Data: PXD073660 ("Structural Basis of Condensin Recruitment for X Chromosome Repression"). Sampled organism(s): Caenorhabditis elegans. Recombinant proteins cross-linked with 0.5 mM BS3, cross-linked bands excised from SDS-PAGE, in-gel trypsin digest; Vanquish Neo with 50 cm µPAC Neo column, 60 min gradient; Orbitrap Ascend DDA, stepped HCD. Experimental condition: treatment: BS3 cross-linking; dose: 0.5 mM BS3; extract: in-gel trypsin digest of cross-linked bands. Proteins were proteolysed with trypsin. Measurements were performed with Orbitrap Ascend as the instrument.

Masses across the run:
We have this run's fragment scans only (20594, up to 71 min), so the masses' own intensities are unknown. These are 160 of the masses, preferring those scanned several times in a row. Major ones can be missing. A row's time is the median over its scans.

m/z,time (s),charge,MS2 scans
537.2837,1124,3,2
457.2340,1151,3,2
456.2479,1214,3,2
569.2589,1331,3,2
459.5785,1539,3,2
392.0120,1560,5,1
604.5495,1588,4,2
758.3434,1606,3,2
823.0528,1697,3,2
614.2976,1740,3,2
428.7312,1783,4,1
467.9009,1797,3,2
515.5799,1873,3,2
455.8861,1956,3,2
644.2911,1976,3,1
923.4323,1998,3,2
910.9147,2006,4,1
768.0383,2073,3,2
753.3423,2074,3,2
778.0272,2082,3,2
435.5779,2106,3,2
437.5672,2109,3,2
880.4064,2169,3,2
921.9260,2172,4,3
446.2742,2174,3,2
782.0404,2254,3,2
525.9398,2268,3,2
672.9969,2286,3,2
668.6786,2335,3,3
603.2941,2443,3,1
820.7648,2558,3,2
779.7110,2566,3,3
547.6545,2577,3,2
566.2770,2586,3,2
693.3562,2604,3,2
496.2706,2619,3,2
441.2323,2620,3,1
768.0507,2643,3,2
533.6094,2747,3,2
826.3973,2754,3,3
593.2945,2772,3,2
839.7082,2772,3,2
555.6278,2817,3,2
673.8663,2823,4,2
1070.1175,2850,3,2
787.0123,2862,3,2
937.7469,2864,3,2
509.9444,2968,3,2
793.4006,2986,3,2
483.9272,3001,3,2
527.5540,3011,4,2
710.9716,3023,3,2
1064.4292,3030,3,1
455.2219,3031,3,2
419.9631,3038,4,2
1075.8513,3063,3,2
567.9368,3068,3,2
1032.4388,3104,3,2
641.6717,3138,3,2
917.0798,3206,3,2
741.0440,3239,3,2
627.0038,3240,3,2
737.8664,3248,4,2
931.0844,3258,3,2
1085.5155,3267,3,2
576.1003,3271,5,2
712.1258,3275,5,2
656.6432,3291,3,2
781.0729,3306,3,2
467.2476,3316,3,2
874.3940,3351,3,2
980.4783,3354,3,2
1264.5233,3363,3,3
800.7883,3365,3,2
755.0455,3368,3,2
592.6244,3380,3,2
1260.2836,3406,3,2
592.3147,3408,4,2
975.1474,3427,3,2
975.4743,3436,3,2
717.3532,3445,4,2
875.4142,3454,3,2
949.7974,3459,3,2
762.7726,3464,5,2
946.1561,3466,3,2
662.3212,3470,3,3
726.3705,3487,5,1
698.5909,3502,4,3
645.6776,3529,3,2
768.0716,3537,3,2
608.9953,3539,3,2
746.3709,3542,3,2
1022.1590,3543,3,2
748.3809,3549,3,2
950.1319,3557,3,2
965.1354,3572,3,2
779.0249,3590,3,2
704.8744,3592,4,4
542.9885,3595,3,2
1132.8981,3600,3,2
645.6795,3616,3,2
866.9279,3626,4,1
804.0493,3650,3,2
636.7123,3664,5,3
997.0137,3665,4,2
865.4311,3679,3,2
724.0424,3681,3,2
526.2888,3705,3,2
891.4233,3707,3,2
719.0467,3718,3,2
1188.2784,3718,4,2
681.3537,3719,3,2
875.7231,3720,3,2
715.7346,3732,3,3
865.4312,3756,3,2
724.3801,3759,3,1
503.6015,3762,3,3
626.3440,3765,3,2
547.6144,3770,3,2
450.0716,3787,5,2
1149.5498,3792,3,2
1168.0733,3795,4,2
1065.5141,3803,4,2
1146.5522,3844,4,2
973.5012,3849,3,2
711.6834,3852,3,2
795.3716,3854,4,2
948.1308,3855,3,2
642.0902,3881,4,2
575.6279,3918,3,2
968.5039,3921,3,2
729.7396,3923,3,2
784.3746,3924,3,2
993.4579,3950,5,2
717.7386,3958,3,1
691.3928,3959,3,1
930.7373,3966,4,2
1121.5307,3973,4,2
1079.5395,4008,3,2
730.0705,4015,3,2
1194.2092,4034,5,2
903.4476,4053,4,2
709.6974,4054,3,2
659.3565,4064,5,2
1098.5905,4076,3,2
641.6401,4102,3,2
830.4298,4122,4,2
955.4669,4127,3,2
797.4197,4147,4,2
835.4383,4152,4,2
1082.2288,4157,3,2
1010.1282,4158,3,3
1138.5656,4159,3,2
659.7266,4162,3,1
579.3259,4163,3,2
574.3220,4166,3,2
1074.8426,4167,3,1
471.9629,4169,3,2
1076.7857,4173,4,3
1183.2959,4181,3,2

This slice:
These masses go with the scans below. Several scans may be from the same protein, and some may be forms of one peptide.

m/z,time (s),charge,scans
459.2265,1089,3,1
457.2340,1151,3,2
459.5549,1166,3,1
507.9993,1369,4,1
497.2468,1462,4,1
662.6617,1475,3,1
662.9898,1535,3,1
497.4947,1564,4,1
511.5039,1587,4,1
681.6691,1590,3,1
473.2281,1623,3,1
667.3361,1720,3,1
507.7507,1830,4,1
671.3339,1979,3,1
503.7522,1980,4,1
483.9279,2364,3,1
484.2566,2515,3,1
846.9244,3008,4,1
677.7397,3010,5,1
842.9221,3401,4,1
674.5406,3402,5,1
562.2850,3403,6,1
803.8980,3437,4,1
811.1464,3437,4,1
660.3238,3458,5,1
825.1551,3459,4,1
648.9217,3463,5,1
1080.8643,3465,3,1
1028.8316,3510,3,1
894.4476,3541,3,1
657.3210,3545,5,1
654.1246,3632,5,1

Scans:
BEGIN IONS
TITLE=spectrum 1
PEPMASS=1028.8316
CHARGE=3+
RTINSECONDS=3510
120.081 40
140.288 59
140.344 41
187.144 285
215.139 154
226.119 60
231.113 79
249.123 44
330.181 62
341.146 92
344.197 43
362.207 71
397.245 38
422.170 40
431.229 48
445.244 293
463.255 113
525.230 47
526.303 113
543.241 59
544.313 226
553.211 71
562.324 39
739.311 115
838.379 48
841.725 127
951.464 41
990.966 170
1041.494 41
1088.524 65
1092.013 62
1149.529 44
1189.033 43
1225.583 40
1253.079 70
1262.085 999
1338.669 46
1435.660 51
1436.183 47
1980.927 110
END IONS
Peak identities: 422.170 = y(3) +C[Carbamidomethyl]DK | 553.211 = y(4) +M | 739.311 = y(6) +SV | 838.379 = y(7) +V | 951.464 = y(8) +L | 1088.524 = y(9) +H | 1225.583 = y(10) +H | 1338.669 = y(11) +L | 1980.927 = y(18) | 990.966 = y(18)^2+ | 1041.494 = y(19)^2+ +T | 1092.013 = y(20)^2+ +T | 1149.529 = y(21)^2+ +D | 1262.085 = y(23)^2+ +PQ | 215.139 = b(2) +TI | 362.207 = b(3) +F | 463.255 = b(4) +T | 562.324 = b(5) +V | 1253.079 = y(23)-18^2+ | 344.197 = b(3)-18 | 445.244 = b(4)-18 | 544.313 = b(5)-18 | 187.144 = a(2) | 226.119 = PQ internal | 231.113 = FT-18 internal | 249.123 = FT internal | 341.146 = PQD internal | 543.241 = PQDTT internal | 120.081 = immonium F
Top hit: TIFTVPQDTTPGATSNDLHHLVSVMC[Carbamidomethyl]DK
Est. probability: 0.99
Not ruled out: nothing close
Protein: Condensin complex subunit 1 (dpy-28, Q9U2M1)

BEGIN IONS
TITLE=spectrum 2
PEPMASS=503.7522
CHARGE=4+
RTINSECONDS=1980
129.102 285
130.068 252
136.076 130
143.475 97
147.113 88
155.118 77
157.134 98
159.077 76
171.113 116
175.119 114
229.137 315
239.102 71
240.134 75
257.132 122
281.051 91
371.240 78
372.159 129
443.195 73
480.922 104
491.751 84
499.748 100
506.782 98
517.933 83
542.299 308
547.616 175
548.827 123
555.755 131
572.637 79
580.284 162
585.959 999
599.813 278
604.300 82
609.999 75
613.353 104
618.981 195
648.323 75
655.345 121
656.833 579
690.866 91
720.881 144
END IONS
Peak identities: 175.119 = y(1) +R | 371.240 = y(3) +PV | 506.782 = y(8)^2+ | 542.299 = y(9)^2+ +A | 599.813 = y(10)^2+ +D | 656.833 = y(11)^2+ +N | 720.881 = y(12)^2+ +K | 480.922 = y(12)^3+ | 547.616 = y(14)^3+ +AE | 585.959 = y(15)^3+ +D | 618.981 = y(16)^3+ +V | 257.132 = b(2) +[Delta:H(2)C(2)]-MV | 372.159 = b(3) +D | 443.195 = b(4) +A | 648.323 = y(11)-17^2+ | 130.068 = a(1) | 229.137 = a(2)
Top hit: [Delta:H(2)C(2)]-MVDAEKNDANIREEPVR
Est. probability: 0.80
Not ruled out: nothing close
Protein: Condensin complex subunit 1 (dpy-28, Q9U2M1), if the peptide is right

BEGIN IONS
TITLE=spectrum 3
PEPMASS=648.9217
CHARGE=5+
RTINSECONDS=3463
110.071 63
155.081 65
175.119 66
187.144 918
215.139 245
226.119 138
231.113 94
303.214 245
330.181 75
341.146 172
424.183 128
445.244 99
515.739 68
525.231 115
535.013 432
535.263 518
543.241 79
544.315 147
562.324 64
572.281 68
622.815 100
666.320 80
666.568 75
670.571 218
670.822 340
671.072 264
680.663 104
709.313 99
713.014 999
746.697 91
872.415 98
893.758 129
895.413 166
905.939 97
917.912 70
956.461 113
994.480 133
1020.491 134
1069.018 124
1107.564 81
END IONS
Relative to scan 1, this peptide measures about 156.10 Da heavier. Shared peaks include that scan's b(2) and b(5). Moved by the same mass, divided by the ion's charge: that scan's y(4) to 709.313 (y(5) here), y(6) to 895.413 (y(7) here), y(7) to 994.480 (y(8) here), y(8) to 1107.564 (y(9) here), y(18)^2+ to 1069.018 (y(19)^2+ here).
Peak identities: 175.119 = y(1) +R | 303.214 = y(2) +K | 709.313 = y(5) +MC[Carbamidomethyl]D | 895.413 = y(7) +SV | 994.480 = y(8) +V | 1107.564 = y(9) +L | 622.815 = y(10)^2+ +H | 905.939 = y(15)^2+ | 956.461 = y(16)^2+ +T | 1020.491 = y(18)^2+ +GA | 680.663 = y(18)^3+ | 1069.018 = y(19)^2+ +P | 713.014 = y(19)^3+ | 746.697 = y(20)^3+ +T | 893.758 = y(24)^3+ | 215.139 = b(2) +TI | 562.324 = b(5) +FTV | 445.244 = b(4)-18 | 544.315 = b(5)-18 | 187.144 = a(2) | 155.081 = PG internal | 226.119 = PQ internal | 341.146 = PQD internal | 543.241 = PQDTT internal | 110.071 = immonium H
Top hit: TIFTVPQDTTPGATSNDLHHLVSVMC[Carbamidomethyl]DKR
Est. probability: 0.99
Not ruled out: nothing close
Protein: Condensin complex subunit 1 (dpy-28, Q9U2M1)

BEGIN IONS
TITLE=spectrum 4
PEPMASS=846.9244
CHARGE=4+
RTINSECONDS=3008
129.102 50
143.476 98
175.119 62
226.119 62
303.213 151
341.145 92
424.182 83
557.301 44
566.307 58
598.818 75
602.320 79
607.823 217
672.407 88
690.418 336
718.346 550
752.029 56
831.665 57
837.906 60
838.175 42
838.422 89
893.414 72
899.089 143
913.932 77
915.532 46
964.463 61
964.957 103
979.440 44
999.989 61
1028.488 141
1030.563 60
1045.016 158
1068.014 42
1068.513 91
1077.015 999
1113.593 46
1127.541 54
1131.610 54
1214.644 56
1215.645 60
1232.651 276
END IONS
Relative to scan 3, this peptide measures about 144.10 Da heavier. Shared peaks include that scan's y(1) and y(2). Moved by the same mass, divided by the ion's charge: that scan's y(16)^2+ to 1028.488 (y(18)^2+ here).
Peak identities: 175.119 = y(1) +R | 303.213 = y(2) +K | 913.932 = y(15)^2+ | 964.463 = y(16)^2+ +T | 999.989 = y(17)^2+ +A | 1028.488 = y(18)^2+ +G | 1077.015 = y(19)^2+ +P | 718.346 = y(19)^3+ | 1127.541 = y(20)^2+ +T | 752.029 = y(20)^3+ | 899.089 = y(24)^3+ | 690.418 = b(6) | 915.532 = b(8) +PQ | 1030.563 = b(9) +D | 1131.610 = b(10) +T | 566.307 = b(10)^2+ | 1232.651 = b(11) +T | 1045.016 = y(19)-64^2+ | 1068.014 = y(19)-18^2+ | 1068.513 = y(19)-17^2+ | 672.407 = b(6)-18 | 1113.593 = b(10)-18 | 557.301 = b(10)-18^2+ | 1214.644 = b(11)-18 | 607.823 = b(11)-18^2+ | 226.119 = PQ internal | 341.145 = PQD internal | 964.957 = y(16)^2+ M+1 | 1215.645 = b(11)-18 M+1
Top hit: KTIFTVPQDTTPGATSNDLHHLVSVM[Oxidation]C[Carbamidomethyl]DKR
Est. probability: 0.90
Not ruled out: nothing close
Protein: Condensin complex subunit 1 (dpy-28, Q9U2M1)

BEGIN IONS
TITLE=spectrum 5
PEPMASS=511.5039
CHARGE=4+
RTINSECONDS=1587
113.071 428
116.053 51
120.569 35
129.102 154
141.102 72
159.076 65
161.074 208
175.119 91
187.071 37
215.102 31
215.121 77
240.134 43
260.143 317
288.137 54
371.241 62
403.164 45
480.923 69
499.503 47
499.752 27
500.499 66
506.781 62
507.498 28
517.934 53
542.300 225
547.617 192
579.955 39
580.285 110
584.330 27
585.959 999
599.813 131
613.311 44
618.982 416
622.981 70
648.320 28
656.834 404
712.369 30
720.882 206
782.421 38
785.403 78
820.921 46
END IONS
Peak identities: 175.119 = y(1) +R | 371.241 = y(3) +PV | 506.781 = y(8)^2+ | 542.300 = y(9)^2+ +A | 599.813 = y(10)^2+ +D | 656.834 = y(11)^2+ +N | 720.882 = y(12)^2+ +K | 480.923 = y(12)^3+ | 785.403 = y(13)^2+ +E | 820.921 = y(14)^2+ +A | 547.617 = y(14)^3+ | 585.959 = y(15)^3+ +D | 618.982 = y(16)^3+ +V | 288.137 = b(2) +[Carbamidomethyl]-MV | 403.164 = b(3) +D | 648.320 = y(11)-17^2+ | 712.369 = y(12)-17^2+ | 161.074 = a(1) | 260.143 = a(2) | 159.076 = DA-28 internal | 187.071 = DA internal | 215.102 = VD internal
Top hit: [Carbamidomethyl]-MVDAEKNDANIREEPVR
Est. probability: 0.65
Not ruled out: M[Carbamidomethyl]VDAEKNDANIREEPVR - 0.15
Positional isomers that this scan does not fully resolve.
Protein: Condensin complex subunit 1 (dpy-28, Q9U2M1), if the peptide is right

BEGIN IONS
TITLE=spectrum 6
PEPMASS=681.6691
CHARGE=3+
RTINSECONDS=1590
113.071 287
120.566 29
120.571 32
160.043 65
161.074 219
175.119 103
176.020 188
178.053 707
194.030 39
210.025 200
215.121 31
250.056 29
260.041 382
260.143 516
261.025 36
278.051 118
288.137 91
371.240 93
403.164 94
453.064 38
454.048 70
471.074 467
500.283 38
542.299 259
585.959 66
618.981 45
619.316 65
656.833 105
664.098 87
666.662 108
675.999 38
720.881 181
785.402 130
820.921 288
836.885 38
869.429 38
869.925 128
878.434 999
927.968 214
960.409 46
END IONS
Peak identities: 175.119 = y(1) +R | 371.240 = y(3) +PV | 500.283 = y(4) +E | 542.299 = y(9)^2+ | 656.833 = y(11)^2+ +ND | 720.881 = y(12)^2+ +K | 785.402 = y(13)^2+ +E | 820.921 = y(14)^2+ +A | 878.434 = y(15)^2+ +D | 585.959 = y(15)^3+ | 927.968 = y(16)^2+ +V | 618.981 = y(16)^3+ | 288.137 = b(2) +[Carbamidomethyl]-MV | 403.164 = b(3) +D | 960.409 = b(8) | 836.885 = b(14)^2+ | 869.429 = y(15)-18^2+ | 869.925 = y(15)-17^2+ | 161.074 = a(1) | 260.143 = a(2) | 675.999 = precursor-17^3+ | 619.316 = y(16)^3+ M+1
Top hit: [Carbamidomethyl]-MVDAEKNDANIREEPVR
Est. probability: 0.65
Not ruled out: M[Carbamidomethyl]VDAEKNDANIREEPVR - 0.25
Positional isomers that this scan does not fully resolve.
Protein: Condensin complex subunit 1 (dpy-28, Q9U2M1)

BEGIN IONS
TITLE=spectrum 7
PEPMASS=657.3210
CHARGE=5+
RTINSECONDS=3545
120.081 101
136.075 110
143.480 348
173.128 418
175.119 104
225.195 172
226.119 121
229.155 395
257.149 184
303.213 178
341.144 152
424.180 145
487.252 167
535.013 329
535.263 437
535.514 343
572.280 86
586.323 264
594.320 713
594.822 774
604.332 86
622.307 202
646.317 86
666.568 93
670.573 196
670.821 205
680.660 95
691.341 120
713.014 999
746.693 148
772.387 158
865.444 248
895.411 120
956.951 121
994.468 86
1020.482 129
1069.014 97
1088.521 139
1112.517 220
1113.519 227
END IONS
Peak identities: 175.119 = y(1) +R | 303.213 = y(2) +K | 895.411 = y(7) | 994.468 = y(8) +V | 691.341 = y(11)^2+ +HHL | 1020.482 = y(18)^2+ | 680.660 = y(18)^3+ | 1069.014 = y(19)^2+ +P | 713.014 = y(19)^3+ | 746.693 = y(20)^3+ +T | 257.149 = b(2) +[Acetyl]-TI | 604.332 = b(5) +FTV | 1088.521 = b(20)^2+ | 487.252 = b(4)-18 | 586.323 = b(5)-18 | 229.155 = a(2) | 226.119 = PGA internal | 341.144 = PQD internal | 120.081 = immonium F
Top hit: [Acetyl]-TIFTVPQDTTPGATSNDLHHLVSVMC[Carbamidomethyl]DKR
Est. probability: 0.30
Not ruled out: nothing close
Protein: Condensin complex subunit 1 (dpy-28, Q9U2M1), if the peptide is right

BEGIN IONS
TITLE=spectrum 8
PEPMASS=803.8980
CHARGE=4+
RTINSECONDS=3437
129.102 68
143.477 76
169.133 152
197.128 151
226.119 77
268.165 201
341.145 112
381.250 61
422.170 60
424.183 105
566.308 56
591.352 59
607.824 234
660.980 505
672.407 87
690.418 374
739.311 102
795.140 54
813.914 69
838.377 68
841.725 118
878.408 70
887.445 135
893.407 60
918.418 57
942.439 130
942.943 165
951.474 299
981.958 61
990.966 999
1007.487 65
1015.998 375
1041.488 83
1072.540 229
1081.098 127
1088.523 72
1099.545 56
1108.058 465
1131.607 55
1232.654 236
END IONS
Relative to scan 1, the neutral mass is about 128.09 Da heavier. Shared peaks include scan 1's y(3), y(6), y(7), y(8), y(9), y(18)^2+ and y(19)^2+. Moved by the same mass: that scan's b(4) to 591.352 (b(5) here), b(5) to 690.418 (b(6) here).
Peak identities: 422.170 = y(3) +C[Carbamidomethyl]DK | 739.311 = y(6) +SVM | 838.377 = y(7) +V | 951.474 = y(8) +L | 1088.523 = y(9) +H | 878.408 = y(15)^2+ | 942.439 = y(17)^2+ +GA | 990.966 = y(18)^2+ +P | 660.980 = y(18)^3+ | 1041.488 = y(19)^2+ +T | 841.725 = y(23)^3+ | 591.352 = b(5) | 690.418 = b(6) +V | 1131.607 = b(10) | 566.308 = b(10)^2+ | 1232.654 = b(11) +T | 129.102 = y(1)-18 | 981.958 = y(18)-18^2+ | 672.407 = b(6)-18 | 607.824 = b(11)-18^2+ | 169.133 = VP-28 internal | 197.128 = VP internal | 226.119 = PQ internal | 341.145 = PQD internal | 942.943 = y(17)^2+ M+1
Top hit: KTIFTVPQDTTPGATSNDLHHLVSVMC[Carbamidomethyl]DK
Est. probability: 0.90
Not ruled out: nothing close
Protein: Condensin complex subunit 1 (dpy-28, Q9U2M1)

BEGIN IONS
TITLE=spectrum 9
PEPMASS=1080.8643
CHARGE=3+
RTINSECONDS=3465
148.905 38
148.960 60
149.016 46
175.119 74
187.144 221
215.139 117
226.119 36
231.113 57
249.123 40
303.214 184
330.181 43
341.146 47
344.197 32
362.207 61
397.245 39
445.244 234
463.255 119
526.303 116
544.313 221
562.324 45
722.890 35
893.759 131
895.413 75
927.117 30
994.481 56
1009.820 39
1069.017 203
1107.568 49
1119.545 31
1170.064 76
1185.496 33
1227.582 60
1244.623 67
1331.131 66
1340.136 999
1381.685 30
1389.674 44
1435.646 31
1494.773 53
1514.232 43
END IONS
The same neutral mass as scan 3, in a different charge state and at about the same time. The peaks in common include that scan's b(2), b(5), y(1), y(2), y(7), y(8), y(9) and y(19)^2+.
Peak identities: 175.119 = y(1) +R | 303.214 = y(2) +K | 895.413 = y(7) | 994.481 = y(8) +V | 1107.568 = y(9) +L | 1244.623 = y(10) +H | 1381.685 = y(11) +H | 1494.773 = y(12) +L | 1069.017 = y(19)^2+ | 1119.545 = y(20)^2+ +T | 1170.064 = y(21)^2+ +T | 1227.582 = y(22)^2+ +D | 1340.136 = y(24)^2+ +PQ | 1389.674 = y(25)^2+ +V | 215.139 = b(2) +TI | 362.207 = b(3) +F | 463.255 = b(4) +T | 562.324 = b(5) +V | 1331.131 = y(24)-18^2+ | 344.197 = b(3)-18 | 445.244 = b(4)-18 | 544.313 = b(5)-18 | 187.144 = a(2) | 226.119 = PQ internal | 231.113 = FT-18 internal | 249.123 = FT internal | 341.146 = PQD internal
Top hit: TIFTVPQDTTPGATSNDLHHLVSVMC[Carbamidomethyl]DKR
Est. probability: 0.99
Not ruled out: nothing close
Protein: Condensin complex subunit 1 (dpy-28, Q9U2M1)

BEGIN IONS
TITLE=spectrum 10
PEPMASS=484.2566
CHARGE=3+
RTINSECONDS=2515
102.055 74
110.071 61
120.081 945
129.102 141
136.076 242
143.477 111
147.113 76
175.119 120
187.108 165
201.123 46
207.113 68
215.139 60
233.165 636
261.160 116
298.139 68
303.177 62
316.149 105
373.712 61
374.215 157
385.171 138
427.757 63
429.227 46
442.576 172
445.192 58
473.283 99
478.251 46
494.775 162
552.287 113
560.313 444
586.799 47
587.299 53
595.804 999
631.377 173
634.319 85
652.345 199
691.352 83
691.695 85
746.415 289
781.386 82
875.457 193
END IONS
Peak identities: 175.119 = y(1) +R | 303.177 = y(2) +Q | 374.215 = y(3) +A | 473.283 = y(4) +V | 560.313 = y(5) +S | 746.415 = y(6) +K[Carboxymethyl] | 373.712 = y(6)^2+ | 875.457 = y(7) +E | 494.775 = y(8)^2+ +L | 552.287 = y(9)^2+ +D | 595.804 = y(10)^2+ +S | 652.345 = y(11)^2+ +L | 261.160 = b(2) +FL | 429.227 = y(7)-18^2+ | 586.799 = y(10)-18^2+ | 233.165 = a(2) | 478.251 = precursor-18^3+ | 187.108 = SV internal | 201.123 = LS internal | 298.139 = EK[Carboxymethyl]-18 internal | 316.149 = EK[Carboxymethyl] internal | 445.192 = SDLE internal | 102.055 = immonium E | 120.081 = immonium F | 587.299 = y(10)-18^2+ M+1
Top hit: FLSDLEK[Carboxymethyl]SVAQR
Est. probability: 0.75
Not ruled out: nothing close
Protein: Condensin complex subunit 1 (dpy-28, Q9U2M1), if the peptide is right

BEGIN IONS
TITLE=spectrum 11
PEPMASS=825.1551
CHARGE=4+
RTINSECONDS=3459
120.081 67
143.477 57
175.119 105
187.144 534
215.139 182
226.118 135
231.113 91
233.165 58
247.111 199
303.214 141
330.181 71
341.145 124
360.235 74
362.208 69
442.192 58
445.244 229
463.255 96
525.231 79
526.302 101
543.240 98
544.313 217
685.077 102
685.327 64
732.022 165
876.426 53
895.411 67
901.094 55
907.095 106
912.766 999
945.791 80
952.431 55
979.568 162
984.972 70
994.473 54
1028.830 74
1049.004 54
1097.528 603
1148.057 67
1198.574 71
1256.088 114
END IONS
Peak identities: 175.119 = y(1) +R | 303.214 = y(2) +K | 895.411 = y(7) | 994.473 = y(8) +V | 984.972 = y(16)^2+ | 1049.004 = y(18)^2+ +GA | 1097.528 = y(19)^2+ +P | 732.022 = y(19)^3+ | 1148.057 = y(20)^2+ +T | 1198.574 = y(21)^2+ +T | 1256.088 = y(22)^2+ +D | 912.766 = y(24)^3+ +PQ | 945.791 = y(25)^3+ +V | 215.139 = b(2) +TI | 362.208 = b(3) +F | 463.255 = b(4) +T | 445.244 = b(4)-18 | 544.313 = b(5)-18 | 187.144 = a(2) | 226.118 = PQ internal | 341.145 = PQD internal | 442.192 = PQDT internal | 543.240 = PQDTT internal | 120.081 = immonium F
Top hit: TIFTVPQDTTPGATSNDLHH[Carbamidomethyl]LVSVMC[Carbamidomethyl]DKR
Est. probability: 0.30
Not ruled out: TIFTVPQDTTPGATSNDLH[Carbamidomethyl]HLVSVMC[Carbamidomethyl]DKR - 0.30; TIFTVPQDTTPGATSND[Carbamidomethyl]LHHLVSVMC[Carbamidomethyl]DKR - 0.10
Positional isomers that this scan does not fully resolve.
Protein: Condensin complex subunit 1 (dpy-28, Q9U2M1), if the peptide is right

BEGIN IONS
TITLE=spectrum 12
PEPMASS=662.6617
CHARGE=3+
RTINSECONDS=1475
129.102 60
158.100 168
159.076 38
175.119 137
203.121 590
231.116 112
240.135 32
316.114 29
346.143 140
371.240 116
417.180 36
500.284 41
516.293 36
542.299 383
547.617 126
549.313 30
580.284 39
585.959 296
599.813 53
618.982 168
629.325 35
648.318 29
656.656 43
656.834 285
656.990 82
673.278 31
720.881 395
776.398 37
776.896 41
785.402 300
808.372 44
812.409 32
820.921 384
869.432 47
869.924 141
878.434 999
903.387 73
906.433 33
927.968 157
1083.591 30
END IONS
Peak identities: 175.119 = y(1) +R | 371.240 = y(3) +PV | 500.284 = y(4) +E | 629.325 = y(5) +E | 1083.591 = y(9) | 542.299 = y(9)^2+ | 599.813 = y(10)^2+ +D | 656.834 = y(11)^2+ +N | 720.881 = y(12)^2+ +K | 785.402 = y(13)^2+ +E | 820.921 = y(14)^2+ +A | 547.617 = y(14)^3+ | 878.434 = y(15)^2+ +D | 585.959 = y(15)^3+ | 927.968 = y(16)^2+ +V | 618.982 = y(16)^3+ | 231.116 = b(2) +MV | 346.143 = b(3) +D | 417.180 = b(4) +A | 903.387 = b(8) | 808.372 = b(14)^2+ | 906.433 = b(16)^2+ +PV | 648.318 = y(11)-17^2+ | 776.398 = y(13)-18^2+ | 776.896 = y(13)-17^2+ | 812.409 = y(14)-17^2+ | 869.432 = y(15)-18^2+ | 869.924 = y(15)-17^2+ | 203.121 = a(2) | 656.656 = precursor-18^3+ | 656.990 = precursor-17^3+ | 316.114 = DAE internal
Top hit: MVDAEKNDANIREEPVR
Est. probability: 0.99
Not ruled out: nothing close
Protein: Condensin complex subunit 1 (dpy-28, Q9U2M1)

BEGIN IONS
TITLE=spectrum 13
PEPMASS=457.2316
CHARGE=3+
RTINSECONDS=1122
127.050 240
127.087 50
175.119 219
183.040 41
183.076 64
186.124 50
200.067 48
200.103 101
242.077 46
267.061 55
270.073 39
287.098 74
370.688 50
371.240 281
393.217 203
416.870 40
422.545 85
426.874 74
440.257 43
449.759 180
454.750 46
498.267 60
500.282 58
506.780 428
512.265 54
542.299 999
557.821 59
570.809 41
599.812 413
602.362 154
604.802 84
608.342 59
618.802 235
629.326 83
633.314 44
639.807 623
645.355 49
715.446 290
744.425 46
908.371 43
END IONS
Relative to scan 12, this peptide measures about 616.29 Da lighter. Shared peaks include scan 12's y(1), y(3), y(4), y(5), y(9)^2+ and y(10)^2+. Shifted by that mass: scan 12's b(8) to 287.098 (b(2) here).
Peak identities: 175.119 = y(1) +R | 371.240 = y(3) +PV | 186.124 = y(3)^2+ | 500.282 = y(4) +E | 629.326 = y(5) +E | 393.217 = y(6)^2+ +R | 449.759 = y(7)^2+ +I | 506.780 = y(8)^2+ +N | 542.299 = y(9)^2+ +A | 599.812 = y(10)^2+ +D | 287.098 = b(2) +[Carbamidomethyl]-ND | 498.267 = y(8)-17^2+ | 270.073 = b(2)-17
Top hit: [Carbamidomethyl]-NDANIREEPVR
Est. probability: 0.85
Not ruled out: nothing close
Protein: Condensin complex subunit 1 (dpy-28, Q9U2M1)

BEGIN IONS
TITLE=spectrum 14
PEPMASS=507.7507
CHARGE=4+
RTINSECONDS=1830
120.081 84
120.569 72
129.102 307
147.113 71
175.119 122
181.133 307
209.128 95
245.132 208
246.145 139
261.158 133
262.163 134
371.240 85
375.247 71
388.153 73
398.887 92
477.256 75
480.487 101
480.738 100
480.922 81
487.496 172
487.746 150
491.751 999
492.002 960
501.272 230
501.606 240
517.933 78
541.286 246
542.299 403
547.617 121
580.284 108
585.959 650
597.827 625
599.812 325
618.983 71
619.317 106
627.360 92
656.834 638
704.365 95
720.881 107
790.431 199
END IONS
Against scan 12, this peptide measures about 42.01 Da heavier. Shared peaks include scan 12's y(3), y(9)^2+, y(10)^2+, y(11)^2+, y(12)^2+, y(14)^3+, y(15)^3+ and y(16)^3+. Moved by the same mass: scan 12's b(3) to 388.153.
Peak identities: 175.119 = y(1) +R | 371.240 = y(3) +PV | 542.299 = y(9)^2+ | 599.812 = y(10)^2+ +D | 656.834 = y(11)^2+ +N | 720.881 = y(12)^2+ +K | 480.922 = y(12)^3+ | 547.617 = y(14)^3+ +AE | 585.959 = y(15)^3+ +D | 618.983 = y(16)^3+ +V | 388.153 = b(3) +[Delta:H(2)C(2)]-M[Oxidation]VD | 209.128 = b(2)-64 | 245.132 = a(2) | 491.751 = precursor-64^4+ | 492.002 = precursor-64^4+ M+1 | 619.317 = y(16)^3+ M+1
Top hit: [Delta:H(2)C(2)]-M[Oxidation]VDAEKNDANIREEPVR
Est. probability: 0.85
Not ruled out: nothing close
Protein: Condensin complex subunit 1 (dpy-28, Q9U2M1)

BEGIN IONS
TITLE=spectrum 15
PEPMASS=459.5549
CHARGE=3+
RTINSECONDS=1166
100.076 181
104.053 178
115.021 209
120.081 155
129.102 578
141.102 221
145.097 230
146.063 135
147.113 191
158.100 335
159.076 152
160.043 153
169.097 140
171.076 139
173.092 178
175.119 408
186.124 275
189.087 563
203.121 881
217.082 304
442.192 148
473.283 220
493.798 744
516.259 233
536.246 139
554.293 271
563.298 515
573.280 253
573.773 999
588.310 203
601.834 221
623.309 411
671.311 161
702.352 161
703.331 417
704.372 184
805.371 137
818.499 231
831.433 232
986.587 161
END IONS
Compared with scan 12, the neutral mass is about 609.32 Da lighter. Recurring here: scan 12's y(1). Moved by the same mass, divided by the ion's charge: that scan's y(14)^2+ to 516.259 (y(9)^2+ here), y(15)^2+ to 573.773 (y(10)^2+ here), y(16)^2+ to 623.309 (y(11)^2+ here).
Peak identities: 175.119 = y(1) +R | 473.283 = y(4) +ANI | 588.310 = y(5) +D | 703.331 = y(6) +N[Deamidated] | 831.433 = y(7) +K | 516.259 = y(9)^2+ +AE | 573.773 = y(10)^2+ +D | 623.309 = y(11)^2+ +V | 203.121 = a(2) | 104.053 = immonium M
Top hit: MVDAEKN[Deamidated]DANIR
Est. probability: 0.99
Not ruled out: nothing close
Protein: Condensin complex subunit 1 (dpy-28, Q9U2M1)

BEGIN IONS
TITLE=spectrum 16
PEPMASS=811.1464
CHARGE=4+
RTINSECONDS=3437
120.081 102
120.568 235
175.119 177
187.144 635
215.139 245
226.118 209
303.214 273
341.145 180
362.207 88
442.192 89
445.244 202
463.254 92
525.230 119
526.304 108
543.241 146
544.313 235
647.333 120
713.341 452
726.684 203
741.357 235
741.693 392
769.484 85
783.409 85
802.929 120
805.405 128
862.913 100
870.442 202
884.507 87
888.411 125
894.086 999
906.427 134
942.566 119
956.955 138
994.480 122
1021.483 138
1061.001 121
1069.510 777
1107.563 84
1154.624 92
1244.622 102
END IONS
Compared with scan 3, this peptide measures about 0.98 Da heavier. Shared peaks include scan 3's b(2), y(1), y(2), y(8) and y(9). Shifted by that mass, divided by the ion's charge: scan 3's y(15)^2+ to 906.427, y(16)^2+ to 956.955, y(19)^2+ to 1069.510, y(19)^3+ to 713.341, y(24)^3+ to 894.086.
Peak identities: 175.119 = y(1) +R | 303.214 = y(2) +K | 994.480 = y(8) | 1107.563 = y(9) +L | 1244.622 = y(10) +H | 805.405 = y(13)^2+ +DLH | 862.913 = y(14)^2+ +N[Deamidated] | 906.427 = y(15)^2+ +S | 956.955 = y(16)^2+ +T | 1069.510 = y(19)^2+ +PGA | 713.341 = y(19)^3+ | 894.086 = y(24)^3+ | 215.139 = b(2) +TI | 362.207 = b(3) +F | 463.254 = b(4) +T | 1061.001 = y(19)-17^2+ | 445.244 = b(4)-18 | 544.313 = b(5)-18 | 187.144 = a(2) | 226.118 = PQ internal | 341.145 = PQD internal | 442.192 = PQDT internal | 543.241 = PQDTT internal | 120.081 = immonium F
Top hit: TIFTVPQDTTPGATSN[Deamidated]DLHHLVSVMC[Carbamidomethyl]DKR
Est. probability: 0.98
Not ruled out: nothing close
Protein: Condensin complex subunit 1 (dpy-28, Q9U2M1)

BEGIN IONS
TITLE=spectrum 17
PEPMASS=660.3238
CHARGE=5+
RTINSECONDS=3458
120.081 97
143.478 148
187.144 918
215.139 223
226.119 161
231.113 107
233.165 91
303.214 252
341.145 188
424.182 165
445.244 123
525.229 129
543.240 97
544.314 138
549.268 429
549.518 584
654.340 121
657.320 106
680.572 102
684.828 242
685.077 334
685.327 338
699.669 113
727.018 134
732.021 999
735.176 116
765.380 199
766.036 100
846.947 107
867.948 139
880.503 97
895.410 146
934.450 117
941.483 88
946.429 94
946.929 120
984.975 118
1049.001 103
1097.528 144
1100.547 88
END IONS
Peak identities: 303.214 = y(2) +KR | 895.410 = y(7) | 934.450 = y(15)^2+ | 984.975 = y(16)^2+ +T | 1049.001 = y(18)^2+ +GA | 699.669 = y(18)^3+ | 1097.528 = y(19)^2+ +P | 732.021 = y(19)^3+ | 215.139 = b(2) +TI | 445.244 = b(4)-18 | 544.314 = b(5)-18 | 187.144 = a(2) | 226.119 = PQ internal | 341.145 = PQD internal | 543.240 = PQDTT internal | 120.081 = immonium F
Top hit: TIFTVPQDTTPGATSNDLH[Carbamidomethyl]HLVSVMC[Carbamidomethyl]DKR
Est. probability: 0.15
Not ruled out: TIFTVPQDTTPGATSNDLHH[Carbamidomethyl]LVSVMC[Carbamidomethyl]DKR - 0.15; TIFTVPQDTTPGATSND[Carbamidomethyl]LHHLVSVMC[Carbamidomethyl]DKR - 0.05
Positional isomers that this scan does not fully resolve.
Protein: Condensin complex subunit 1 (dpy-28, Q9U2M1), if the peptide is right

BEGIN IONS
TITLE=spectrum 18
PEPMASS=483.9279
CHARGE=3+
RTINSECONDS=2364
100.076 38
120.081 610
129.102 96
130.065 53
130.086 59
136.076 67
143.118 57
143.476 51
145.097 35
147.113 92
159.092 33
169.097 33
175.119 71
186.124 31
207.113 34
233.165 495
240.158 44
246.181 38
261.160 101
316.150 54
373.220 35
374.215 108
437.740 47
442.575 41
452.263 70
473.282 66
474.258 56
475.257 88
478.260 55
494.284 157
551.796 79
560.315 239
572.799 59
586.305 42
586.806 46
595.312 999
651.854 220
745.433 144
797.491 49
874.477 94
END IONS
Peak identities: 175.119 = y(1) +R | 374.215 = y(3) +AQ | 473.282 = y(4) +V | 560.315 = y(5) +S | 745.433 = y(6) +K[Carbamidomethyl] | 373.220 = y(6)^2+ | 874.477 = y(7) +E | 437.740 = y(7)^2+ | 494.284 = y(8)^2+ +L | 551.796 = y(9)^2+ +D | 595.312 = y(10)^2+ +S | 651.854 = y(11)^2+ +L | 261.160 = b(2) +FL | 586.305 = y(10)-18^2+ | 233.165 = a(2) | 316.150 = LSD internal | 120.081 = immonium F | 586.806 = y(10)-18^2+ M+1
Top hit: FLSDLEK[Carbamidomethyl]SVAQR
Est. probability: 0.90
Not ruled out: nothing close
Protein: Condensin complex subunit 1 (dpy-28, Q9U2M1)

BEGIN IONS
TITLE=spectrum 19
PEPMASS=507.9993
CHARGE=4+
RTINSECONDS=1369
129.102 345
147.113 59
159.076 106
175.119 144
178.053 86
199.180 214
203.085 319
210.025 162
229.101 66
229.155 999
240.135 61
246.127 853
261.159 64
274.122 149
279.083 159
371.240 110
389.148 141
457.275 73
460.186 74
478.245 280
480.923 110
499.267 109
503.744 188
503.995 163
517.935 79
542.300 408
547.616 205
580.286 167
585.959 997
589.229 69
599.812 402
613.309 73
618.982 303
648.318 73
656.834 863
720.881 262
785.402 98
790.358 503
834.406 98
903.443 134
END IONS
Compared with scan 12, this peptide measures about 43.00 Da heavier. Shared peaks include scan 12's y(9)^2+, y(10)^2+, y(11)^2+, y(12)^2+, y(13)^2+, y(14)^3+, y(15)^3+ and y(16)^3+. Shifted by that mass: that scan's b(2) to 274.122, b(3) to 389.148, b(4) to 460.186.
Peak identities: 175.119 = y(1) +R | 371.240 = y(3) +PV | 542.300 = y(9)^2+ | 599.812 = y(10)^2+ +D | 656.834 = y(11)^2+ +N | 720.881 = y(12)^2+ +K | 480.923 = y(12)^3+ | 785.402 = y(13)^2+ +E | 547.616 = y(14)^3+ +A | 585.959 = y(15)^3+ +D | 618.982 = y(16)^3+ +V | 274.122 = b(2) +[Carbamyl]-MV | 389.148 = b(3) +D | 460.186 = b(4) +A | 589.229 = b(5) +E | 648.318 = y(11)-17^2+ | 246.127 = a(2) | 503.744 = precursor-17^4+ | 503.995 = precursor-17^4+ M+1
Top hit: [Carbamyl]-MVDAEKNDANIREEPVR
Est. probability: 0.80
Not ruled out: nothing close
Protein: Condensin complex subunit 1 (dpy-28, Q9U2M1), if the peptide is right

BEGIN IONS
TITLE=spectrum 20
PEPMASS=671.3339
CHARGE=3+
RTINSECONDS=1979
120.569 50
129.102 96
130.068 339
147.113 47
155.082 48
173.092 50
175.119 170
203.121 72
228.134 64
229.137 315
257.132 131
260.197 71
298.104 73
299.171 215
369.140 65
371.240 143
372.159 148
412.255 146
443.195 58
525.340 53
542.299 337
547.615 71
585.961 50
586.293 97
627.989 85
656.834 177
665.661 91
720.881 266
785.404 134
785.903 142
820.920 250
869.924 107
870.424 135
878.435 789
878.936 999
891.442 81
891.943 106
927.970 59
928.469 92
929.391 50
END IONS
Against scan 14, this peptide measures about 15.99 Da lighter. The peaks in common include that scan's y(1), y(3), y(9)^2+, y(11)^2+, y(12)^2+, y(14)^3+ and y(15)^3+. Moved by the same mass: scan 14's b(3) to 372.159.
Peak identities: 175.119 = y(1) +R | 371.240 = y(3) +PV | 542.299 = y(9)^2+ | 656.834 = y(11)^2+ +ND | 720.881 = y(12)^2+ +K | 785.404 = y(13)^2+ +E | 820.920 = y(14)^2+ +A | 547.615 = y(14)^3+ | 878.435 = y(15)^2+ +D | 585.961 = y(15)^3+ | 927.970 = y(16)^2+ +V | 257.132 = b(2) +[Delta:H(2)C(2)]-MV | 372.159 = b(3) +D | 443.195 = b(4) +A | 869.924 = y(15)-17^2+ | 130.068 = a(1) | 229.137 = a(2) | 665.661 = precursor-17^3+ | 228.134 = NI internal | 299.171 = ANI internal | 586.293 = y(15)^3+ M+1 | 785.903 = y(13)^2+ M+1 | 870.424 = y(15)-17^2+ M+1 | 878.936 = y(15)^2+ M+1 | 928.469 = y(16)^2+ M+1
Top hit: [Delta:H(2)C(2)]-MVDAEKNDANIREEPVR
Est. probability: 0.85
Not ruled out: nothing close
Protein: Condensin complex subunit 1 (dpy-28, Q9U2M1)

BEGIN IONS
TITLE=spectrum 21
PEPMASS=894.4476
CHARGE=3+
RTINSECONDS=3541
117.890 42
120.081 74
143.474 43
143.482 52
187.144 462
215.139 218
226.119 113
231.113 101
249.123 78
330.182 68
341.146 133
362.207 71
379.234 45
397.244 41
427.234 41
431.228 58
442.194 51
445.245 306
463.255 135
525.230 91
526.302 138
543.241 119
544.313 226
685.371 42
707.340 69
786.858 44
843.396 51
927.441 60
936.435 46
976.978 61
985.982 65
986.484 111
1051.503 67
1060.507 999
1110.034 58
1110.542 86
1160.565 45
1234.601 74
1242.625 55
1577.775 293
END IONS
Compared with scan 1, this peptide measures about 403.15 Da lighter. Recurring here: that scan's b(2), b(3) and b(4). Shifted by that mass, divided by the ion's charge: scan 1's y(9) to 685.371 (y(6) here), y(18) to 1577.775 (y(15) here), y(23)^2+ to 1060.507 (y(20)^2+ here).
Peak identities: 249.123 = y(2) +VM | 685.371 = y(6) | 1577.775 = y(15) | 1060.507 = y(20)^2+ | 1110.034 = y(21)^2+ +V | 1160.565 = y(22)^2+ +T | 215.139 = b(2) +TI | 362.207 = b(3) +F | 463.255 = b(4) +T | 1051.503 = y(20)-18^2+ | 445.245 = b(4)-18 | 544.313 = b(5)-18 | 986.484 = b(9)-17 | 187.144 = a(2) | 226.119 = PQ internal | 341.146 = PQD internal | 442.194 = PQDT internal | 543.241 = PQDTT internal | 120.081 = immonium F | 1110.542 = y(21)^2+ M+1
Top hit: TIFTVPQDTTPGATSNDLHHLVSVM
Est. probability: 0.90
Not ruled out: nothing close
Protein: Condensin complex subunit 1 (dpy-28, Q9U2M1)

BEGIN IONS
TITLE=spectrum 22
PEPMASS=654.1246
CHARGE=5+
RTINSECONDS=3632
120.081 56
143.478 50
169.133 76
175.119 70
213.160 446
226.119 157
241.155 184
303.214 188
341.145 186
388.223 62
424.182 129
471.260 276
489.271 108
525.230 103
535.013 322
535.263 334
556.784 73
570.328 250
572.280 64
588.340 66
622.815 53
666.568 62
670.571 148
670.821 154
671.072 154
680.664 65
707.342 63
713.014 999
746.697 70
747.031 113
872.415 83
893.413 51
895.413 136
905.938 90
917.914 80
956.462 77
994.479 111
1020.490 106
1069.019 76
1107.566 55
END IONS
Against scan 3, the neutral mass is about 26.01 Da heavier. Recurring here: that scan's y(10)^2+, y(15)^2+, y(16)^2+, y(18)^2+, y(18)^3+, y(19)^2+, y(19)^3+ and y(20)^3+. Shifted by that mass: that scan's b(2) to 241.155, b(5) to 588.340.
Peak identities: 175.119 = y(1) +R | 303.214 = y(2) +K | 895.413 = y(7) | 994.479 = y(8) +V | 1107.566 = y(9) +L | 622.815 = y(10)^2+ +H | 905.938 = y(15)^2+ | 956.462 = y(16)^2+ +T | 1020.490 = y(18)^2+ +GA | 680.664 = y(18)^3+ | 1069.019 = y(19)^2+ +P | 713.014 = y(19)^3+ | 746.697 = y(20)^3+ +T | 241.155 = b(2) +[Delta:H(2)C(2)]-TI | 388.223 = b(3) +F | 489.271 = b(4) +T | 588.340 = b(5) +V | 471.260 = b(4)-18 | 570.328 = b(5)-18 | 213.160 = a(2) | 226.119 = PQ internal | 341.145 = PQD internal | 120.081 = immonium F | 747.031 = y(20)^3+ M+1
Top hit: [Delta:H(2)C(2)]-TIFTVPQDTTPGATSNDLHHLVSVMC[Carbamidomethyl]DKR
Est. probability: 0.80
Not ruled out: nothing close
Protein: Condensin complex subunit 1 (dpy-28, Q9U2M1), if the peptide is right

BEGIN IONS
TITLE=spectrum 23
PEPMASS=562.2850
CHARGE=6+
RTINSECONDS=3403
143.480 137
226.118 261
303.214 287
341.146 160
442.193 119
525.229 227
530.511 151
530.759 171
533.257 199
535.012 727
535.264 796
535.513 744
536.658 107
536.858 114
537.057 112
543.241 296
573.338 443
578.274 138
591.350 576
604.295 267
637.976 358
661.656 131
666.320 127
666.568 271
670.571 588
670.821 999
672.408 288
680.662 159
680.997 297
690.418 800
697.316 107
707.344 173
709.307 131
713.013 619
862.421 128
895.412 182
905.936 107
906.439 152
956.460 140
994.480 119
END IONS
Compared with scan 4, the neutral mass is about 16.00 Da lighter. Shared peaks include that scan's b(6) and y(2). Shifted by that mass, divided by the ion's charge: that scan's y(15)^2+ to 905.936, y(16)^2+ to 956.460, y(19)^3+ to 713.013.
Peak identities: 303.214 = y(2) +KR | 578.274 = y(4) +C[Carbamidomethyl]D | 709.307 = y(5) +M | 895.412 = y(7) +SV | 994.480 = y(8) +V | 862.421 = y(14)^2+ | 905.936 = y(15)^2+ +S | 604.295 = y(15)^3+ | 956.460 = y(16)^2+ +T | 637.976 = y(16)^3+ | 661.656 = y(17)^3+ +A | 680.662 = y(18)^3+ +G | 713.013 = y(19)^3+ +P | 591.350 = b(5) | 690.418 = b(6) +V | 573.338 = b(5)-18 | 672.408 = b(6)-18 | 226.118 = PQ internal | 341.146 = PQD internal | 442.193 = PQDT internal | 543.241 = PQDTT internal | 680.997 = y(18)^3+ M+1 | 906.439 = y(15)^2+ M+1
Top hit: KTIFTVPQDTTPGATSNDLHHLVSVMC[Carbamidomethyl]DKR
Est. probability: 0.90
Not ruled out: nothing close
Protein: Condensin complex subunit 1 (dpy-28, Q9U2M1)

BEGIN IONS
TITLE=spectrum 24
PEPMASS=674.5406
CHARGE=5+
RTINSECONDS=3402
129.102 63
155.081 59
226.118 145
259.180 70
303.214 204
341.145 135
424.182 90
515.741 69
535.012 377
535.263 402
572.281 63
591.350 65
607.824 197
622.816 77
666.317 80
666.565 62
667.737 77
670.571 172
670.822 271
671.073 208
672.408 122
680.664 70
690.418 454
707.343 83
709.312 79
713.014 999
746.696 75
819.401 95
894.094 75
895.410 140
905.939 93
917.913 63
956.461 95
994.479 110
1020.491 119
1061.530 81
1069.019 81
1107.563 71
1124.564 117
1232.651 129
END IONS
The same neutral mass as scan 23, in a different charge state and at about the same time. Recurring here: scan 23's y(2), y(5), y(7), y(8), y(15)^2+, y(16)^2+, y(18)^3+ and y(19)^3+.
Peak identities: 303.214 = y(2) +KR | 709.312 = y(5) +MC[Carbamidomethyl]D | 895.410 = y(7) +SV | 994.479 = y(8) +V | 1107.563 = y(9) +L | 622.816 = y(10)^2+ +H | 905.939 = y(15)^2+ | 956.461 = y(16)^2+ +T | 1020.491 = y(18)^2+ +GA | 680.664 = y(18)^3+ | 1069.019 = y(19)^2+ +P | 713.014 = y(19)^3+ | 746.696 = y(20)^3+ +T | 591.350 = b(5) | 690.418 = b(6) +V | 1232.651 = b(11) | 672.408 = b(6)-18 | 607.824 = b(11)-18^2+ | 155.081 = PG internal | 226.118 = PQ internal | 341.145 = PQD internal
Top hit: KTIFTVPQDTTPGATSNDLHHLVSVMC[Carbamidomethyl]DKR
Est. probability: 0.90
Not ruled out: nothing close
Protein: Condensin complex subunit 1 (dpy-28, Q9U2M1)

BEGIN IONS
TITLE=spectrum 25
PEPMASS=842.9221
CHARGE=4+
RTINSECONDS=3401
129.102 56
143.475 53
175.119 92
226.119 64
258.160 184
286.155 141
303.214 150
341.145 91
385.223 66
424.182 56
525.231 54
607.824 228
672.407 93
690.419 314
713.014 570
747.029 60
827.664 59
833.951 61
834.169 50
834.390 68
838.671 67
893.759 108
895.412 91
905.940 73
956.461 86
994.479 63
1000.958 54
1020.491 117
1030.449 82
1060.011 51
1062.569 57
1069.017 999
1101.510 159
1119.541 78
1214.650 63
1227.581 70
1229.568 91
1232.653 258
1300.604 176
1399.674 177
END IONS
The same neutral mass as scan 23, at another charge and at about the same time. The peaks in common include scan 23's b(6), y(2), y(7), y(8), y(15)^2+, y(16)^2+ and y(19)^3+.
Peak identities: 175.119 = y(1) +R | 303.214 = y(2) +K | 895.412 = y(7) | 994.479 = y(8) +V | 905.940 = y(15)^2+ | 956.461 = y(16)^2+ +T | 1020.491 = y(18)^2+ +GA | 1069.017 = y(19)^2+ +P | 713.014 = y(19)^3+ | 1119.541 = y(20)^2+ +T | 1227.581 = y(22)^2+ +DT | 893.759 = y(24)^3+ +PQ | 690.419 = b(6) | 1232.653 = b(11) | 1060.011 = y(19)-18^2+ | 672.407 = b(6)-18 | 1214.650 = b(11)-18 | 607.824 = b(11)-18^2+ | 838.671 = precursor-17^4+ | 226.119 = PQ internal | 341.145 = PQD internal
Top hit: KTIFTVPQDTTPGATSNDLHHLVSVMC[Carbamidomethyl]DKR
Est. probability: 0.90
Not ruled out: nothing close
Protein: Condensin complex subunit 1 (dpy-28, Q9U2M1)

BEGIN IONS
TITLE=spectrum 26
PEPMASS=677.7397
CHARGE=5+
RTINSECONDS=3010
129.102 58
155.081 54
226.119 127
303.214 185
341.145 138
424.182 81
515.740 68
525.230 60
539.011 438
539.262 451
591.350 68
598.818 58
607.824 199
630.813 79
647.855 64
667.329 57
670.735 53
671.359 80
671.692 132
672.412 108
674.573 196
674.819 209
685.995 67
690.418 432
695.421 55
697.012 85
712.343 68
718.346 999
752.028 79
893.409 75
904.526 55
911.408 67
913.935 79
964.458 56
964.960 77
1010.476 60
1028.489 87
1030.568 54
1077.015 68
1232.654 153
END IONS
The same neutral mass as scan 4, at another charge and at about the same time. The peaks in common include scan 4's b(11), y(2), y(15)^2+, y(16)^2+, y(18)^2+, y(19)^2+, y(19)^3+ and y(20)^3+.
Peak identities: 303.214 = y(2) +KR | 911.408 = y(7) | 1010.476 = y(8) +V | 630.813 = y(10)^2+ +HL | 913.935 = y(15)^2+ | 964.458 = y(16)^2+ +T | 1028.489 = y(18)^2+ +GA | 685.995 = y(18)^3+ | 1077.015 = y(19)^2+ +P | 718.346 = y(19)^3+ | 752.028 = y(20)^3+ +T | 591.350 = b(5) | 690.418 = b(6) +V | 1232.654 = b(11) | 598.818 = y(10)-64^2+ | 672.412 = b(6)-18 | 607.824 = b(11)-18^2+ | 155.081 = PG internal | 226.119 = PQ internal | 341.145 = PQD internal | 964.960 = y(16)^2+ M+1
Top hit: KTIFTVPQDTTPGATSNDLHHLVSVM[Oxidation]C[Carbamidomethyl]DKR
Est. probability: 0.90
Not ruled out: nothing close
Protein: Condensin complex subunit 1 (dpy-28, Q9U2M1)

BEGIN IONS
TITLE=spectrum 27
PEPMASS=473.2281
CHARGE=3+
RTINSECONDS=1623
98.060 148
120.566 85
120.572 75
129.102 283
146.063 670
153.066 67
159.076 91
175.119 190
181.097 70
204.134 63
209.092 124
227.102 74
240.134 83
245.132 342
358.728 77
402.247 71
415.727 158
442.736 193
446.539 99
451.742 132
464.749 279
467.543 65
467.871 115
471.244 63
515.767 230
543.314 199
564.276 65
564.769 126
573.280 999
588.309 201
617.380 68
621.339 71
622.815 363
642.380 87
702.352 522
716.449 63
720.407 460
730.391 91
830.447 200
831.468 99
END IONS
Peak identities: 175.119 = y(1) +R | 402.247 = y(3) +NI | 588.309 = y(5) +DA | 702.352 = y(6) +N | 830.447 = y(7) +K | 415.727 = y(7)^2+ | 515.767 = y(9)^2+ +AE | 573.280 = y(10)^2+ +D | 622.815 = y(11)^2+ +V | 471.244 = y(8)-18^2+ | 564.276 = y(10)-18^2+ | 564.769 = y(10)-17^2+ | 146.063 = a(1) | 245.132 = a(2)
Top hit: [Delta:H(2)C(2)]-M[Oxidation]VDAEKNDANIR
Est. probability: 0.90
Not ruled out: nothing close
Protein: Condensin complex subunit 1 (dpy-28, Q9U2M1)

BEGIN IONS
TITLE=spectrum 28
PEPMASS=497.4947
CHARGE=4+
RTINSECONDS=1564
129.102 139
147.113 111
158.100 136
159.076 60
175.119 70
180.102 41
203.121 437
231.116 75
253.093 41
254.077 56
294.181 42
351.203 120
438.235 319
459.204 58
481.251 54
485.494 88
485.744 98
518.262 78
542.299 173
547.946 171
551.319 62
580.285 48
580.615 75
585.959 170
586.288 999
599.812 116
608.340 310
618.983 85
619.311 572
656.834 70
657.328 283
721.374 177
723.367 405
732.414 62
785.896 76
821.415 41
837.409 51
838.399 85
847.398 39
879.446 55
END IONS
Relative to scan 12, this peptide measures about 0.99 Da heavier. Shared peaks include that scan's b(2), y(1), y(9)^2+ and y(10)^2+. Moved by the same mass, divided by the ion's charge: scan 12's y(11)^2+ to 657.328, y(12)^2+ to 721.374, y(13)^2+ to 785.896, y(14)^2+ to 821.415, y(14)^3+ to 547.946.
Peak identities: 175.119 = y(1) +R | 542.299 = y(9)^2+ | 599.812 = y(10)^2+ +D | 657.328 = y(11)^2+ +N[Deamidated] | 721.374 = y(12)^2+ +K | 481.251 = y(12)^3+ | 785.896 = y(13)^2+ +E | 821.415 = y(14)^2+ +A | 547.946 = y(14)^3+ | 586.288 = y(15)^3+ +D | 619.311 = y(16)^3+ +V | 231.116 = b(2) +MV | 203.121 = a(2)
Top hit: MVDAEKN[Deamidated]DANIREEPVR
Est. probability: 0.98
Not ruled out: nothing close
Protein: Condensin complex subunit 1 (dpy-28, Q9U2M1)

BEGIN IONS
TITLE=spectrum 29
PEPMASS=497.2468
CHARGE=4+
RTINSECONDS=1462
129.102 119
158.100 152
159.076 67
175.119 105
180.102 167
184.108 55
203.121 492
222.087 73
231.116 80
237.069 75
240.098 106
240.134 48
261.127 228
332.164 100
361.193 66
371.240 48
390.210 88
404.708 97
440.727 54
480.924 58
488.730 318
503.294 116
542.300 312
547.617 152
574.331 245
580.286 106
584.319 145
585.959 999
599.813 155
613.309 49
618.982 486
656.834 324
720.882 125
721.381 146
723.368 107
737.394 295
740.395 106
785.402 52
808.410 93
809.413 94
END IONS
Same neutral mass as scan 12, at another charge and at about the same time. Recurring here: that scan's y(9)^2+, y(10)^2+, y(11)^2+, y(12)^2+, y(13)^2+, y(14)^3+, y(15)^3+ and y(16)^3+.
Peak identities: 175.119 = y(1) +R | 371.240 = y(3) +PV | 542.300 = y(9)^2+ | 599.813 = y(10)^2+ +D | 656.834 = y(11)^2+ +N | 720.882 = y(12)^2+ +K | 480.924 = y(12)^3+ | 785.402 = y(13)^2+ +E | 547.617 = y(14)^3+ +A | 585.959 = y(15)^3+ +D | 618.982 = y(16)^3+ +V | 231.116 = b(2) +MV | 203.121 = a(2) | 721.381 = y(12)^2+ M+1
Top hit: MVDAEKNDANIREEPVR
Est. probability: 0.99
Not ruled out: nothing close
Protein: Condensin complex subunit 1 (dpy-28, Q9U2M1)

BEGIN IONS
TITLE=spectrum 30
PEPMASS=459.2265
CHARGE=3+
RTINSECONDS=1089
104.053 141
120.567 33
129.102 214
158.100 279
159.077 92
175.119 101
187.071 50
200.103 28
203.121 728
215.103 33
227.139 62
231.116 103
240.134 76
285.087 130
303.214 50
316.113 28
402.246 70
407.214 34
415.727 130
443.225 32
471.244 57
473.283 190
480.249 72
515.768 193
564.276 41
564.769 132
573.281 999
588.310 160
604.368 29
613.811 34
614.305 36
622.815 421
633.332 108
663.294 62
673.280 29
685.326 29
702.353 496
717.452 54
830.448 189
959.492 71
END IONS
Compared with scan 15, the neutral mass is about 0.99 Da lighter. Shared peaks include that scan's y(1), y(4) and y(5). Moved by the same mass, divided by the ion's charge: scan 15's y(6) to 702.353, y(7) to 830.448, y(9)^2+ to 515.768, y(10)^2+ to 573.281, y(11)^2+ to 622.815.
Peak identities: 175.119 = y(1) +R | 402.246 = y(3) +NI | 473.283 = y(4) +A | 588.310 = y(5) +D | 702.353 = y(6) +N | 830.448 = y(7) +K | 415.727 = y(7)^2+ | 959.492 = y(8) +E | 480.249 = y(8)^2+ | 515.768 = y(9)^2+ +A | 573.281 = y(10)^2+ +D | 622.815 = y(11)^2+ +V | 231.116 = b(2) +MV | 685.326 = y(6)-17 | 407.214 = y(7)-17^2+ | 471.244 = y(8)-18^2+ | 564.276 = y(10)-18^2+ | 564.769 = y(10)-17^2+ | 613.811 = y(11)-18^2+ | 614.305 = y(11)-17^2+ | 203.121 = a(2) | 159.077 = DA-28 internal | 187.071 = DA internal | 215.103 = VD internal | 316.113 = DAE internal | 443.225 = AEKN internal | 104.053 = immonium M
Top hit: MVDAEKNDANIR
Est. probability: 0.99
Not ruled out: nothing close
Protein: Condensin complex subunit 1 (dpy-28, Q9U2M1)

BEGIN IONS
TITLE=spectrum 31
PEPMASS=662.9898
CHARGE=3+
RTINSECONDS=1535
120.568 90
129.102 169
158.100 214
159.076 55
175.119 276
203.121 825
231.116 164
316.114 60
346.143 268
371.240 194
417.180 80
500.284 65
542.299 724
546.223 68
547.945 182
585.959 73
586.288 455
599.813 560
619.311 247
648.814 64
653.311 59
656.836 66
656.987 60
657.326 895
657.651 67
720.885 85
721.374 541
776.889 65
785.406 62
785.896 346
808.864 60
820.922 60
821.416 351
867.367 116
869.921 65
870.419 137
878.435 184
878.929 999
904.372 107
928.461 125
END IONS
The same neutral mass as scan 28, at another charge and at about the same time. Shared peaks include that scan's y(10)^2+, y(11)^2+, y(12)^2+, y(13)^2+, y(14)^2+, y(14)^3+, y(15)^3+ and y(16)^3+.
Peak identities: 175.119 = y(1) +R | 371.240 = y(3) +PV | 500.284 = y(4) +E | 542.299 = y(9)^2+ | 599.813 = y(10)^2+ +D | 657.326 = y(11)^2+ +N[Deamidated] | 721.374 = y(12)^2+ +K | 785.896 = y(13)^2+ +E | 821.416 = y(14)^2+ +A | 547.945 = y(14)^3+ | 878.929 = y(15)^2+ +D | 586.288 = y(15)^3+ | 928.461 = y(16)^2+ +V | 619.311 = y(16)^3+ | 231.116 = b(2) +MV | 346.143 = b(3) +D | 417.180 = b(4) +A | 546.223 = b(5) +E | 904.372 = b(8) +KN[Deamidated]D | 808.864 = b(14)^2+ | 648.814 = y(11)-17^2+ | 776.889 = y(13)-18^2+ | 869.921 = y(15)-18^2+ | 870.419 = y(15)-17^2+ | 203.121 = a(2) | 656.987 = precursor-18^3+ | 316.114 = DAE internal
Top hit: MVDAEKN[Deamidated]DANIREEPVR
Est. probability: 0.99
Not ruled out: nothing close
Protein: Condensin complex subunit 1 (dpy-28, Q9U2M1)

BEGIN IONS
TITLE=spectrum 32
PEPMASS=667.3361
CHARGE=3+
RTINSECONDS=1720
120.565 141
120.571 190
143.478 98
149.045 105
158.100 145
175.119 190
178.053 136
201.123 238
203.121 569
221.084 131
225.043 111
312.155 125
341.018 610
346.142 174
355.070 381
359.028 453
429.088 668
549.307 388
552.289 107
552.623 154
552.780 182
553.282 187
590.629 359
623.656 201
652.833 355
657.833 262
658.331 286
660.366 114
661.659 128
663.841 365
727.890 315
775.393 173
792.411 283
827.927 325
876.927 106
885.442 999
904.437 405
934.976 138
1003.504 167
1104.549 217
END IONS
Peak identities: 175.119 = y(1) +R | 549.307 = y(9)^2+ | 663.841 = y(11)^2+ +ND | 727.890 = y(12)^2+ +K | 792.411 = y(13)^2+ +E | 827.927 = y(14)^2+ +A | 552.289 = y(14)^3+ | 885.442 = y(15)^2+ +D | 590.629 = y(15)^3+ | 934.976 = y(16)^2+ +V | 623.656 = y(16)^3+ | 346.142 = b(3) +MVD | 876.927 = y(15)-17^2+ | 904.437 = b(16)-18^2+ | 203.121 = a(2) | 661.659 = precursor-17^3+ | 552.623 = y(14)^3+ M+1
Top hit: MVDAEKNDANIRE[Methyl]EPVR
Est. probability: 0.30
Not ruled out: MVDAEKNDANIREE[Methyl]PVR - 0.30; MVDAEKNDANIR[Methyl]EEPVR - 0.30
Positional isomers that this scan does not fully resolve.
Protein: Condensin complex subunit 1 (dpy-28, Q9U2M1)

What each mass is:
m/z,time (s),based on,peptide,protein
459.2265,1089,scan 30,MVDAEKNDANIR,dpy-28
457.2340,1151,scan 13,[Carbamidomethyl]-NDANIREEPVR,dpy-28
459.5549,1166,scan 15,MVDAEKN[Deamidated]DANIR,dpy-28
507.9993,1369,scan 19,[Carbamyl]-MVDAEKNDANIREEPVR (uncertain),"dpy-28, if the peptide is right"
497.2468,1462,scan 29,MVDAEKNDANIREEPVR,dpy-28
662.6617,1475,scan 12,MVDAEKNDANIREEPVR,dpy-28
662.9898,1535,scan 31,MVDAEKN[Deamidated]DANIREEPVR,dpy-28
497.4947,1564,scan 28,MVDAEKN[Deamidated]DANIREEPVR,dpy-28
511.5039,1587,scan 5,[Carbamidomethyl]-MVDAEKNDANIREEPVR (uncertain),"dpy-28, if the peptide is right"
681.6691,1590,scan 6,[Carbamidomethyl]-MVDAEKNDANIREEPVR (site uncertain),dpy-28
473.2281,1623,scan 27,[Delta:H(2)C(2)]-M[Oxidation]VDAEKNDANIR,dpy-28
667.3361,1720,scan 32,MVDAEKNDANIRE[Methyl]EPVR (site uncertain),dpy-28
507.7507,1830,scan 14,[Delta:H(2)C(2)]-M[Oxidation]VDAEKNDANIREEPVR,dpy-28
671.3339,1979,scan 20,[Delta:H(2)C(2)]-MVDAEKNDANIREEPVR,dpy-28
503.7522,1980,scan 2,[Delta:H(2)C(2)]-MVDAEKNDANIREEPVR (uncertain),"dpy-28, if the peptide is right"
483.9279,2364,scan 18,FLSDLEK[Carbamidomethyl]SVAQR,dpy-28
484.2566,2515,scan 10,FLSDLEK[Carboxymethyl]SVAQR (uncertain),"dpy-28, if the peptide is right"
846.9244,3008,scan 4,KTIFTVPQDTTPGATSNDLHHLVSVM[Oxidation]C[Carbamidomethyl]DKR,dpy-28
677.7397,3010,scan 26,KTIFTVPQDTTPGATSNDLHHLVSVM[Oxidation]C[Carbamidomethyl]DKR,dpy-28
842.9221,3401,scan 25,KTIFTVPQDTTPGATSNDLHHLVSVMC[Carbamidomethyl]DKR,dpy-28
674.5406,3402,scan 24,KTIFTVPQDTTPGATSNDLHHLVSVMC[Carbamidomethyl]DKR,dpy-28
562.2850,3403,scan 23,KTIFTVPQDTTPGATSNDLHHLVSVMC[Carbamidomethyl]DKR,dpy-28
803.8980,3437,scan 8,KTIFTVPQDTTPGATSNDLHHLVSVMC[Carbamidomethyl]DK,dpy-28
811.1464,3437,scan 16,TIFTVPQDTTPGATSN[Deamidated]DLHHLVSVMC[Carbamidomethyl]DKR,dpy-28
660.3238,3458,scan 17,TIFTVPQDTTPGATSNDLH[Carbamidomethyl]HLVSVMC[Carbamidomethyl]DKR (only a guess),"dpy-28, if the peptide is right"
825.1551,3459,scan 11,TIFTVPQDTTPGATSNDLHH[Carbamidomethyl]LVSVMC[Carbamidomethyl]DKR (only a guess),"dpy-28, if the peptide is right"
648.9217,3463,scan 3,TIFTVPQDTTPGATSNDLHHLVSVMC[Carbamidomethyl]DKR,dpy-28
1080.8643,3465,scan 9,TIFTVPQDTTPGATSNDLHHLVSVMC[Carbamidomethyl]DKR,dpy-28
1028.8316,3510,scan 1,TIFTVPQDTTPGATSNDLHHLVSVMC[Carbamidomethyl]DK,dpy-28
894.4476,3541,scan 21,TIFTVPQDTTPGATSNDLHHLVSVM,dpy-28
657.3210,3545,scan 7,[Acetyl]-TIFTVPQDTTPGATSNDLHHLVSVMC[Carbamidomethyl]DKR (only a guess),"dpy-28, if the peptide is right"
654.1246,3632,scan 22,[Delta:H(2)C(2)]-TIFTVPQDTTPGATSNDLHHLVSVMC[Carbamidomethyl]DKR (uncertain),"dpy-28, if the peptide is right"

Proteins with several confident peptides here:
- Scans 1, 3, 4, 6, 8, 9, 12, 13, 14, 15, 16, 18, 20, 21, 23, 24, 25, 26, 27, 28, 29, 30, 31 and 32: 9 peptides of Condensin complex subunit 1 (dpy-28, Q9U2M1). These scans cover residues 1055-1113 of its 1499 residues. Scans 2, 5, 7, 10, 11, 17, 19 and 22 may belong here too.